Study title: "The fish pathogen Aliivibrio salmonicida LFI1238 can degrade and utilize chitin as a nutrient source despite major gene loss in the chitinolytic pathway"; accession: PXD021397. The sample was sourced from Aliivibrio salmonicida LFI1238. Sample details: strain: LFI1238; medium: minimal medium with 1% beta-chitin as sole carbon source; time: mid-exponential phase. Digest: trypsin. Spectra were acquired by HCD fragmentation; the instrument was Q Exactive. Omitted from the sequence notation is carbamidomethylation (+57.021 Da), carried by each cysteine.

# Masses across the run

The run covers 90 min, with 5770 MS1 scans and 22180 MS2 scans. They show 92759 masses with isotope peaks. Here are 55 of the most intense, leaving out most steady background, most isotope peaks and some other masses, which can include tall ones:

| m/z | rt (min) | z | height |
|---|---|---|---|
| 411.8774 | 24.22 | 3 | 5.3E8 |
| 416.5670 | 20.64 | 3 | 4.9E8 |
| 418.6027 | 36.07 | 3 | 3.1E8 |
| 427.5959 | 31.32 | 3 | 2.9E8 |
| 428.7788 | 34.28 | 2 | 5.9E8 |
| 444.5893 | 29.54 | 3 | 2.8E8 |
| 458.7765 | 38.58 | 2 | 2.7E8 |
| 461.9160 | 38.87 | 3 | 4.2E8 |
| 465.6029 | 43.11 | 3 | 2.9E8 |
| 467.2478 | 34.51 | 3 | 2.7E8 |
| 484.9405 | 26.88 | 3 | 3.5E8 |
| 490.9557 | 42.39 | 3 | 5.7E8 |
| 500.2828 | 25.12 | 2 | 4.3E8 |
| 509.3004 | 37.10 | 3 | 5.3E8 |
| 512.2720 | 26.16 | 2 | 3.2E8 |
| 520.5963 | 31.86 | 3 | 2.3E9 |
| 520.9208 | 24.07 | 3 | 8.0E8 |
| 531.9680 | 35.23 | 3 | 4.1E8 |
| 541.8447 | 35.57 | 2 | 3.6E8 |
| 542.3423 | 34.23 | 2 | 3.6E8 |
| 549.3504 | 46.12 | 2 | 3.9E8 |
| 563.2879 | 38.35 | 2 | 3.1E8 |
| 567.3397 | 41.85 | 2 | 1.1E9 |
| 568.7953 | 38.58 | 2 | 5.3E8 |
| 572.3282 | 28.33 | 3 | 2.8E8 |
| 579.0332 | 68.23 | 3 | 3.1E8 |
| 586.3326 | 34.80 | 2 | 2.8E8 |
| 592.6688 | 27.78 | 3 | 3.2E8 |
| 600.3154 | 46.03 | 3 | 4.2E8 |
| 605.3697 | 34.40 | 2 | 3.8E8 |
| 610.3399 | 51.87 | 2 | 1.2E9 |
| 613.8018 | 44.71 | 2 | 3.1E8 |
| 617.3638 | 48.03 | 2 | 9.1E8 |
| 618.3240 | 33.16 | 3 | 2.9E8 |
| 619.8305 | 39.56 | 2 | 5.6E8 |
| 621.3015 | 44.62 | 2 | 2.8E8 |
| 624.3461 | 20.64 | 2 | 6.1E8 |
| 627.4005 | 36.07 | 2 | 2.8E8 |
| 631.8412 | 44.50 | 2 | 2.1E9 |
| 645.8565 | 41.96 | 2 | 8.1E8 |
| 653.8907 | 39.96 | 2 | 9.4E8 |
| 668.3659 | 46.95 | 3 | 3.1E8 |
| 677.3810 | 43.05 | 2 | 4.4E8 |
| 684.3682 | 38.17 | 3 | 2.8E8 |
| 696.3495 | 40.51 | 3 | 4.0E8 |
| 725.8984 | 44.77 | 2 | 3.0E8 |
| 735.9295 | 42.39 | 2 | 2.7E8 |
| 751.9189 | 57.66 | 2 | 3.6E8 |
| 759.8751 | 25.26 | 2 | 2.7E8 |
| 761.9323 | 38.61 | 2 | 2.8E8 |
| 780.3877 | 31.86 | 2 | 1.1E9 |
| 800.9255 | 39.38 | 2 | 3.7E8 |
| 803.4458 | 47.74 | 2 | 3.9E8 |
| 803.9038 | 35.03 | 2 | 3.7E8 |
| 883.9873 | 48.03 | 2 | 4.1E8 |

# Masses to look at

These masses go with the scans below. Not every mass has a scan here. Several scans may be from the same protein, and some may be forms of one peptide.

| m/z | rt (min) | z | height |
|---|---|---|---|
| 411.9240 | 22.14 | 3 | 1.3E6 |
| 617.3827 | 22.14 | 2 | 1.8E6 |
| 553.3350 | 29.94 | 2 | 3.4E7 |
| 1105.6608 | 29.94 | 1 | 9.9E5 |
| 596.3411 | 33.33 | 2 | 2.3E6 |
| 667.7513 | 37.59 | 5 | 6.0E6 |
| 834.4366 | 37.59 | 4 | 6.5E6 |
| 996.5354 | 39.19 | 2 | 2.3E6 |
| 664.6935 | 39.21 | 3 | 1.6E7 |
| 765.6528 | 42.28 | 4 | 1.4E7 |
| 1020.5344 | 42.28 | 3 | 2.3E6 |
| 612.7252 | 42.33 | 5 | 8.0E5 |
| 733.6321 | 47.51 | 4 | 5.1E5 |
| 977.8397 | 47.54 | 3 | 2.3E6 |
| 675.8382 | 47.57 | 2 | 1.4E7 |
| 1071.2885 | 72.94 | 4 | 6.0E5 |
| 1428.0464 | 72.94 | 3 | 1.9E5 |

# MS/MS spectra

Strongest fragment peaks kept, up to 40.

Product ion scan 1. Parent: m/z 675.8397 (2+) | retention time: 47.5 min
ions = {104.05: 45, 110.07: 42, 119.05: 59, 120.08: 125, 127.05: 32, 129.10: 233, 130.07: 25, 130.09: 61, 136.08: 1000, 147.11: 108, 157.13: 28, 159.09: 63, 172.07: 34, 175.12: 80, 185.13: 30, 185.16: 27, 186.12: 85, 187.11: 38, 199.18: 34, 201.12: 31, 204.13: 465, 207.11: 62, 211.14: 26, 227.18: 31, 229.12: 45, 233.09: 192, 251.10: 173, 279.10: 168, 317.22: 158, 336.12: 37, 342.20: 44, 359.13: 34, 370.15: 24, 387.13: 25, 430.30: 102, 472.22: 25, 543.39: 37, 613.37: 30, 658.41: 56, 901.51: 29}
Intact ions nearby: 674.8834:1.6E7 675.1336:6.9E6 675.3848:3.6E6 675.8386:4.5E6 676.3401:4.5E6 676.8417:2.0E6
Top hit: YDGNGWDILIGK
Est. probability: 99%
Alternatives: none in contention
Labelled peaks: 129.10 = y(1)-H2O, 130.09 = y(1)-NH3, 136.08 = Imm-Y, 147.11 = y(1), 159.09 = Imm-W, 172.07 = GN internal, 186.12 = y(2)-H2O, 187.11 = y(2)-NH3, 199.18 = IL-CO internal, 201.12 = DI-CO internal, 204.13 = y(2), 227.18 = IL internal, 229.12 = DI internal, 251.10 = a(2), 279.10 = b(2), 317.22 = y(3), 336.12 = b(3), 342.20 = DIL internal, 359.13 = GWD internal, 430.30 = y(4), 472.22 = GWDI internal, 543.39 = y(5), 658.41 = y(6), 901.51 = y(8)

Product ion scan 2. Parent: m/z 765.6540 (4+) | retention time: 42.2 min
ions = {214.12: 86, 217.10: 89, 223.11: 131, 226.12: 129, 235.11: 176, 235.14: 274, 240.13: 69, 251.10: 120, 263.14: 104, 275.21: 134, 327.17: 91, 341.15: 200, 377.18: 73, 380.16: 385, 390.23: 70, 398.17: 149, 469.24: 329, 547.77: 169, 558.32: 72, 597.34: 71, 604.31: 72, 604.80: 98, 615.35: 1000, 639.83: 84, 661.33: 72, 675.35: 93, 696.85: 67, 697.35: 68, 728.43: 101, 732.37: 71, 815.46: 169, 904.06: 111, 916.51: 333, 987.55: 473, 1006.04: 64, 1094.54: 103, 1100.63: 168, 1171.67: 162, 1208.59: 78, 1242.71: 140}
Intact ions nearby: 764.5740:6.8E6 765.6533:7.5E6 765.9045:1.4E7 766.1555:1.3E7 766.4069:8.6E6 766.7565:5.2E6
Top hit: FSYVNPTQIHFGQGQIAAIATSIPQDKK
Est. probability: 90%
Alternatives: none in contention
Labelled peaks: 214.12 = VN internal, 217.10 = b(2)-H2O, 223.11 = SY-CO internal, 226.12 = PQ internal, 235.11 = b(2), 235.14 = YV-CO internal, 251.10 = SY internal, 263.14 = YV internal, 275.21 = y(2), 327.17 = PTQ internal, 341.15 = PQD internal, 377.18 = YVN internal, 380.16 = b(3)-H2O, 390.23 = y(3), 398.17 = b(3), 469.24 = PQDK internal, 597.34 = y(5)-H2O, 615.35 = y(5), 728.43 = y(6), 815.46 = y(7), 916.51 = y(8), 987.55 = y(9), 1100.63 = y(10), 1171.67 = y(11), 1242.71 = y(12)

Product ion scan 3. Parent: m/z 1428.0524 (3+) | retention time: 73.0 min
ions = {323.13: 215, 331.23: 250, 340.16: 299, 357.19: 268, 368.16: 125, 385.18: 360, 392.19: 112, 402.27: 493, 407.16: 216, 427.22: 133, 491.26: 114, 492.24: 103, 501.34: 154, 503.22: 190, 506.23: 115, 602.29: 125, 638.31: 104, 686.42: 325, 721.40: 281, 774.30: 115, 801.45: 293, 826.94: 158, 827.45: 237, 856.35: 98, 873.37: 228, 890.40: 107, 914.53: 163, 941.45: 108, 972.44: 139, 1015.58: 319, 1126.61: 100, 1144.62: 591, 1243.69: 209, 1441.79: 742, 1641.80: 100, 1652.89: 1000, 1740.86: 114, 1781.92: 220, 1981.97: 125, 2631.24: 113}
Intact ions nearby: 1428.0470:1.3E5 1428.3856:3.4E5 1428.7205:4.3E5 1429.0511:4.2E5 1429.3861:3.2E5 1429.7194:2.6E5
Top hit: NNGVYDQVVAALVDHSWIEFSGVEPNPTVETLDNAVAIAK
Est. probability: 90%
Alternatives: none in contention
Labelled peaks: 331.23 = y(3), 357.19 = a(4), 368.16 = b(4)-NH3, 385.18 = b(4), 402.27 = y(4), 407.16 = YDQ internal, 427.22 = PTVE internal, 501.34 = y(5), 506.23 = VYDQ internal, 638.31 = PNPTVE internal, 686.42 = y(7), 721.40 = y(14)++, 774.30 = b(7)-NH3, 801.45 = y(8), 826.94 = y(16)++, 827.45 = y(16)++ iso1, 873.37 = b(8)-NH3, 890.40 = b(8), 914.53 = y(9), 972.44 = b(9)-NH3, 1015.58 = y(10), 1126.61 = y(11)-H2O, 1144.62 = y(11), 1243.69 = y(12), 1441.79 = y(14), 1652.89 = y(16), 1781.92 = y(17), 1981.97 = b(18)

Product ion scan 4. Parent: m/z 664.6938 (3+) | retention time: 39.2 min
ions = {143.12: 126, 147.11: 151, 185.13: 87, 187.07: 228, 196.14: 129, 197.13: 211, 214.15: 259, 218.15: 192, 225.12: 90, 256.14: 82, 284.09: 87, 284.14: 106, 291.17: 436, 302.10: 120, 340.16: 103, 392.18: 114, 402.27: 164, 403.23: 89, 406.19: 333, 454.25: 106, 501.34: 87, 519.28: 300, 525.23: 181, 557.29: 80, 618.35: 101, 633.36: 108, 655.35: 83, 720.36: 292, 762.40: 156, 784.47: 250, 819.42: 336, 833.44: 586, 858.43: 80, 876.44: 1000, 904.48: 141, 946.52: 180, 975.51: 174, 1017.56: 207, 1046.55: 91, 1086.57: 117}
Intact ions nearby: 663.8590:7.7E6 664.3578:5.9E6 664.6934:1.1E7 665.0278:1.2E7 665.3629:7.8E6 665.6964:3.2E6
Top hit: AEKIDYILAVGGGSVIDGSK
Est. probability: 99%
Alternatives: none in contention
Labelled peaks: 147.11 = y(1), 185.13 = LA internal, 291.17 = y(3), 392.18 = IDY internal, 406.19 = y(4), 519.28 = y(5), 557.29 = b(5), 618.35 = y(6), 720.36 = b(6), 762.40 = y(8), 819.42 = y(9), 833.44 = b(7), 858.43 = y(10)-H2O, 876.44 = y(10), 946.52 = b(8), 975.51 = y(11), 1017.56 = b(9), 1046.55 = y(12)

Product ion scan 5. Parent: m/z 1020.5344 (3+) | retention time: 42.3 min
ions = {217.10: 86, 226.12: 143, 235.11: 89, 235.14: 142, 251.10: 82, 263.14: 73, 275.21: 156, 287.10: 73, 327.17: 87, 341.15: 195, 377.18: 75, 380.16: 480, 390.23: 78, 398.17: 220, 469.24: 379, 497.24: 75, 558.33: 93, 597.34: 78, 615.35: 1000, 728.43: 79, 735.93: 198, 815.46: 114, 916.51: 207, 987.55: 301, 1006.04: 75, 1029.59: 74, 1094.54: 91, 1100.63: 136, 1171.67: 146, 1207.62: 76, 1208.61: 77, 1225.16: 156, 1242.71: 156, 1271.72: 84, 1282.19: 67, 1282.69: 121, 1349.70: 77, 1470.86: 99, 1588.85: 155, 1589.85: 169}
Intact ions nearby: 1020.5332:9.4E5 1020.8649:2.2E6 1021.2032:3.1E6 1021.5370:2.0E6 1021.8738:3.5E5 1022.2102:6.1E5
The same neutral mass as scan 2, at another charge and at about the same time. Shared peaks include that scan's y(5), y(6), y(7), y(8), y(9), y(10), y(11) and y(12).
Top hit: FSYVNPTQIHFGQGQIAAIATSIPQDKK
Est. probability: 99%
Alternatives: none in contention
Labelled peaks: 217.10 = b(2)-H2O, 226.12 = PQ internal, 235.11 = b(2), 235.14 = YV-CO internal, 251.10 = SY internal, 263.14 = YV internal, 275.21 = y(2), 327.17 = PTQ internal, 341.15 = PQD internal, 377.18 = YVN internal, 380.16 = b(3)-H2O, 390.23 = y(3), 398.17 = b(3), 469.24 = a(4), 497.24 = b(4), 597.34 = y(5)-H2O, 615.35 = y(5), 728.43 = y(6), 815.46 = y(7), 916.51 = y(8), 987.55 = y(9), 1100.63 = y(10), 1171.67 = y(11), 1225.16 = y(23)++, 1242.71 = y(12), 1282.19 = y(24)++, 1282.69 = y(24)++ iso1

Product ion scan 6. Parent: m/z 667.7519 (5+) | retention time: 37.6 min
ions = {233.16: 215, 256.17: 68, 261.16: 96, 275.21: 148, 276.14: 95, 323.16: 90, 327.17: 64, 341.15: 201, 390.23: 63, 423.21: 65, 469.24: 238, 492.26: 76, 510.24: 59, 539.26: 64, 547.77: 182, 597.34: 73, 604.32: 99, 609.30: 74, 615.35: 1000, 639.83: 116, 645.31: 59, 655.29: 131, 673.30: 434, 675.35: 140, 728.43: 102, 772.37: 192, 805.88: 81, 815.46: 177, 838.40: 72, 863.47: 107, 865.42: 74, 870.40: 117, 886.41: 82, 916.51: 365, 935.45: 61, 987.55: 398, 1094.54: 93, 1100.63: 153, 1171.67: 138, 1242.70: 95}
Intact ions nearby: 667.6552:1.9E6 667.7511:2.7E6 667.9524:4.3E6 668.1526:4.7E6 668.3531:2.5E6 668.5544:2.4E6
Compared with scan 2, the neutral mass is about 275.14 Da heavier. Shared peaks include that scan's y(5), y(6), y(7), y(8), y(9), y(10), y(11) and y(12). Shifted by that mass: scan 2's b(2) to 510.24 (b(4) here), b(3) to 673.30 (b(5) here).
Top hit: M(+15.99)KFSYVNPTQIHFGQGQIAAIATSIPQDKK
Est. probability: 99%
Alternatives: none in contention
Labelled peaks: 256.17 = IAA internal, 275.21 = y(2), 276.14 = b(2), 327.17 = PTQ internal, 341.15 = PQD internal, 390.23 = y(3), 423.21 = b(3), 469.24 = PQDK internal, 510.24 = b(4), 597.34 = y(5)-H2O, 609.30 = b(5)-CH4SO, 615.35 = y(5), 645.31 = a(5), 655.29 = b(5)-H2O, 673.30 = b(5), 728.43 = y(6), 772.37 = b(6), 815.46 = y(7), 886.41 = b(7), 916.51 = y(8), 987.55 = y(9), 1100.63 = y(10), 1171.67 = y(11), 1242.70 = y(12)

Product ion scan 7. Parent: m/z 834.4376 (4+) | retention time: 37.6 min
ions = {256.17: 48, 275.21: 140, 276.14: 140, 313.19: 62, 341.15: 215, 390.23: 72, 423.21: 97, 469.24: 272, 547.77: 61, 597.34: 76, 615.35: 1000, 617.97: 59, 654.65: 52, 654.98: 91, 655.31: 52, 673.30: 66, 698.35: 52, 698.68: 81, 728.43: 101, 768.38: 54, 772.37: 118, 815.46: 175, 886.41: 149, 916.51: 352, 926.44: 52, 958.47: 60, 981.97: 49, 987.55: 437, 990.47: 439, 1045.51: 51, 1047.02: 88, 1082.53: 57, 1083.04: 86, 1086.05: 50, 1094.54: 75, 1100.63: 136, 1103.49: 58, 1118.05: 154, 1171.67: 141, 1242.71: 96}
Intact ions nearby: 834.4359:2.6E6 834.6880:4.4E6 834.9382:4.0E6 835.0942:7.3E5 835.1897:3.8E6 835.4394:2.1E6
Same neutral mass as scan 6, at another charge and at about the same time. Recurring here: scan 6's y(5), y(6), y(7), y(8), y(9), y(10), y(11) and y(12).
Top hit: M(+15.99)KFSYVNPTQIHFGQGQIAAIATSIPQDKK
Est. probability: 99%
Alternatives: none in contention
Labelled peaks: 256.17 = IAA internal, 275.21 = y(2), 276.14 = b(2), 313.19 = QIA internal, 341.15 = PQD internal, 390.23 = y(3), 423.21 = b(3), 469.24 = PQDK internal, 597.34 = y(5)-H2O, 615.35 = y(5), 617.97 = b(16)+++, 673.30 = b(5), 698.35 = b(18)+++, 698.68 = b(18)+++ iso1, 728.43 = y(6), 772.37 = b(6), 815.46 = y(7), 886.41 = b(7), 916.51 = y(8), 926.44 = b(16)++, 981.97 = b(17)-NH3++, 987.55 = y(9), 990.47 = b(17)++, 1047.02 = b(18)++, 1082.53 = b(19)++, 1083.04 = b(19)++ iso1, 1100.63 = y(10), 1118.05 = b(20)++, 1171.67 = y(11), 1242.71 = y(12)

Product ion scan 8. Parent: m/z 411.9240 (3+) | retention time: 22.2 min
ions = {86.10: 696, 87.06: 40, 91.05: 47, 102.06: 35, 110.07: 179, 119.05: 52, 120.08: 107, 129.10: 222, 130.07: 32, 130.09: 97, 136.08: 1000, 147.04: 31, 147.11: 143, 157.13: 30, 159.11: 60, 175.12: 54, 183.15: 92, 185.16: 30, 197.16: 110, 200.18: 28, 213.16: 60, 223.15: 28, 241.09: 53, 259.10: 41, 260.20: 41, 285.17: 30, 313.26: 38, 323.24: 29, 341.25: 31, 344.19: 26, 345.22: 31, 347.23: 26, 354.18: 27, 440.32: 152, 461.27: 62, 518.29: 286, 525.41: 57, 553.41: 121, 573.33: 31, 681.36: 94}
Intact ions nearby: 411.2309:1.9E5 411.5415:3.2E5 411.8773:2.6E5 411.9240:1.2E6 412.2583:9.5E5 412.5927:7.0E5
Top hit: KVLVIYGGGSIK
Est. probability: 99%
Alternatives: none in contention
Labelled peaks: 86.10 = Imm-L/I, 129.10 = y(1)-H2O, 130.09 = y(1)-NH3, 136.08 = Imm-Y, 147.11 = y(1), 185.16 = VL-CO internal, 200.18 = a(2), 213.16 = VL internal, 259.10 = GGGS internal, 260.20 = y(2), 313.26 = a(3), 323.24 = b(3)-H2O, 341.25 = b(3), 347.23 = y(3), 440.32 = b(4), 461.27 = y(5), 518.29 = y(6), 525.41 = a(5), 553.41 = b(5), 681.36 = y(7)

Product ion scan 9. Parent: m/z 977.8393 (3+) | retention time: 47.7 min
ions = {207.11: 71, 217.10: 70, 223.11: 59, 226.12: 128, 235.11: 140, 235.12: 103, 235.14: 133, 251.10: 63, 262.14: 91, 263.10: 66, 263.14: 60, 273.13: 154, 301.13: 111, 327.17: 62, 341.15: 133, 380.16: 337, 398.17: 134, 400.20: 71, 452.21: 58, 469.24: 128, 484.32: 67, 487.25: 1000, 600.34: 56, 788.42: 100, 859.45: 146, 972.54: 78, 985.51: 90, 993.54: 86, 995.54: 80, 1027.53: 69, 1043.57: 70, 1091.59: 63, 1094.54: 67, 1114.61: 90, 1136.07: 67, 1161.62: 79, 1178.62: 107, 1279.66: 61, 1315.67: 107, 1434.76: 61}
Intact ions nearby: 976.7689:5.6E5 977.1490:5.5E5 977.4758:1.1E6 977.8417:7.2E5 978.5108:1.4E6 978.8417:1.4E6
Against scan 5, the neutral mass is about 128.09 Da lighter. Shared peaks include that scan's b(2) and b(3). Shifted by that mass: scan 5's y(5) to 487.25 (y(4) here), y(6) to 600.34 (y(5) here), y(8) to 788.42 (y(7) here), y(9) to 859.45 (y(8) here), y(10) to 972.54 (y(9) here).
Top hit: FSYVNPTQIHFGQGQIAAIATSIPQDK
Est. probability: 90%
Alternatives: none in contention
Labelled peaks: 207.11 = a(2), 217.10 = b(2)-H2O, 223.11 = SY-CO internal, 226.12 = PQ internal, 235.11 = b(2), 235.14 = YV-CO internal, 251.10 = SY internal, 262.14 = y(2), 263.14 = YV internal, 327.17 = PTQ internal, 341.15 = PQD internal, 380.16 = b(3)-H2O, 398.17 = b(3), 469.24 = y(4)-H2O, 487.25 = y(4), 600.34 = y(5), 788.42 = y(7), 859.45 = y(8), 972.54 = y(9), 1043.57 = y(10), 1114.61 = y(11)

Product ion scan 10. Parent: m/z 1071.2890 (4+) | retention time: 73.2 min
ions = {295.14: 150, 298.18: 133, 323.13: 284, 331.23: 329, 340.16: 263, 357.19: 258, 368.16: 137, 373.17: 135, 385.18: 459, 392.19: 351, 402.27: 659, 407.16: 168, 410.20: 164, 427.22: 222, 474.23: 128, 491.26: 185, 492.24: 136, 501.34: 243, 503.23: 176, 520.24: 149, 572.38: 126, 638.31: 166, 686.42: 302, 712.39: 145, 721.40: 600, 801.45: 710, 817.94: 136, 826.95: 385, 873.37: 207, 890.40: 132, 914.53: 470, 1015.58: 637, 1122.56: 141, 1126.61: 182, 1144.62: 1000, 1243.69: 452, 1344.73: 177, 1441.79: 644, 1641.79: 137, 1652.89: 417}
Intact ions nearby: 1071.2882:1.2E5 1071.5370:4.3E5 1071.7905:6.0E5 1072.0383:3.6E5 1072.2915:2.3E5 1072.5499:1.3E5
The same neutral mass as scan 3, at another charge and at about the same time. Recurring here: scan 3's y(9), y(10), y(11), y(12), y(14), y(14)++, y(16) and y(16)++.
Top hit: NNGVYDQVVAALVDHSWIEFSGVEPNPTVETLDNAVAIAK
Est. probability: 90%
Alternatives: none in contention
Labelled peaks: 298.18 = PTV internal, 331.23 = y(3), 357.19 = a(4), 368.16 = b(4)-NH3, 373.17 = SGVE internal, 385.18 = b(4), 402.27 = y(4), 407.16 = YDQ internal, 410.20 = PNPT internal, 427.22 = PTVE internal, 501.34 = y(5), 572.38 = y(6), 638.31 = PNPTVE internal, 686.42 = y(7), 712.39 = y(14)-H2O++, 721.40 = y(14)++, 801.45 = y(8), 817.94 = y(16)-H2O++, 826.95 = y(16)++, 873.37 = b(8)-NH3, 890.40 = b(8), 914.53 = y(9), 1015.58 = y(10), 1126.61 = y(11)-H2O, 1144.62 = y(11), 1243.69 = y(12), 1344.73 = y(13), 1441.79 = y(14), 1652.89 = y(16)

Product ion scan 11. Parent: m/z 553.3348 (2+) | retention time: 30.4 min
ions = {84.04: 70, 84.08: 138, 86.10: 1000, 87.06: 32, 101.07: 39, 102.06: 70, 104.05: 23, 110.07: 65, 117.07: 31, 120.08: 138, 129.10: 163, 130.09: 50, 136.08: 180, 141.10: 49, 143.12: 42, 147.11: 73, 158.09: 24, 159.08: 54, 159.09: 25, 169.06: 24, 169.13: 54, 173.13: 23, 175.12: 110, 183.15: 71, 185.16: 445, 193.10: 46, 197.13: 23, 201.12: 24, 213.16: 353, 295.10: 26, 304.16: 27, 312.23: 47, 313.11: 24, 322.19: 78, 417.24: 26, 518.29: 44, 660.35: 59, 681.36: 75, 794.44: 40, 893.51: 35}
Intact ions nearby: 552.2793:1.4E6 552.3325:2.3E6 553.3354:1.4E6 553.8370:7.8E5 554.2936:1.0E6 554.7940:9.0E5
Compared with scan 8, the neutral mass is about 128.10 Da lighter. Shared peaks include scan 8's y(1), y(6) and y(7). Moved by the same mass: scan 8's b(3) to 213.16 (b(2) here), b(4) to 312.23 (b(3) here).
Top hit: VLVIYGGGSIK
Est. probability: 99%
Alternatives: none in contention
Labelled peaks: 84.08 = Imm-K-NH3, 86.10 = Imm-L/I, 129.10 = y(1)-H2O, 130.09 = y(1)-NH3, 136.08 = Imm-Y, 147.11 = y(1), 173.13 = SI-CO internal, 185.16 = a(2), 201.12 = SI internal, 213.16 = b(2), 312.23 = b(3), 518.29 = y(6), 681.36 = y(7), 794.44 = y(8), 893.51 = y(9)

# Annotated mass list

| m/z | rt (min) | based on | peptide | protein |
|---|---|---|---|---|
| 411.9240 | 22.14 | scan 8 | KVLVIYGGGSIK | Iron-containing alcohol dehydrogenase (B6EJ51) |
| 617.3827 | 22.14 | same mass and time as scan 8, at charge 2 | KVLVIYGGGSIK | Iron-containing alcohol dehydrogenase (B6EJ51) |
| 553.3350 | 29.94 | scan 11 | VLVIYGGGSIK | Iron-containing alcohol dehydrogenase (B6EJ51) |
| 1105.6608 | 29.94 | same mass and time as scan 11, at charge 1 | VLVIYGGGSIK | Iron-containing alcohol dehydrogenase (B6EJ51) |
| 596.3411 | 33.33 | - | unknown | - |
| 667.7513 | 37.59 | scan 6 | M(+15.99)KFSYVNPTQIHFGQGQIAAIATSIPQDKK | Iron-containing alcohol dehydrogenase (B6EJ51) |
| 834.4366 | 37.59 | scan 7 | M(+15.99)KFSYVNPTQIHFGQGQIAAIATSIPQDKK | Iron-containing alcohol dehydrogenase (B6EJ51) |
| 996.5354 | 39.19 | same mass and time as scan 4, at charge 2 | AEKIDYILAVGGGSVIDGSK | Iron-containing alcohol dehydrogenase (B6EJ51) |
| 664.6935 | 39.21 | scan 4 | AEKIDYILAVGGGSVIDGSK | Iron-containing alcohol dehydrogenase (B6EJ51) |
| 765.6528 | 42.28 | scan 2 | FSYVNPTQIHFGQGQIAAIATSIPQDKK | Iron-containing alcohol dehydrogenase (B6EJ51) |
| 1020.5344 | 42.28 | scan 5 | FSYVNPTQIHFGQGQIAAIATSIPQDKK | Iron-containing alcohol dehydrogenase (B6EJ51) |
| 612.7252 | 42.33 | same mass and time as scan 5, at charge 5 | FSYVNPTQIHFGQGQIAAIATSIPQDKK | Iron-containing alcohol dehydrogenase (B6EJ51) |
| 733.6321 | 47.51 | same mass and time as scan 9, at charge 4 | FSYVNPTQIHFGQGQIAAIATSIPQDK | Iron-containing alcohol dehydrogenase (B6EJ51) |
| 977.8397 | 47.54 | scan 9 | FSYVNPTQIHFGQGQIAAIATSIPQDK | Iron-containing alcohol dehydrogenase (B6EJ51) |
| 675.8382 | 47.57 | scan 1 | YDGNGWDILIGK | Iron-containing alcohol dehydrogenase (B6EJ51) |
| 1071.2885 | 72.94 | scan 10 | NNGVYDQVVAALVDHSWIEFSGVEPNPTVETLDNAVAIAK | Iron-containing alcohol dehydrogenase (B6EJ51) |
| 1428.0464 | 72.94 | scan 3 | NNGVYDQVVAALVDHSWIEFSGVEPNPTVETLDNAVAIAK | Iron-containing alcohol dehydrogenase (B6EJ51) |

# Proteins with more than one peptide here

- Scans 1, 2, 3, 4, 5, 6, 7, 8, 9, 10 and 11: 8 peptides of Iron-containing alcohol dehydrogenase (VSAL_I1094, B6EJ51). These scans cover residues 1-101 and 109-120 of its 382 residues.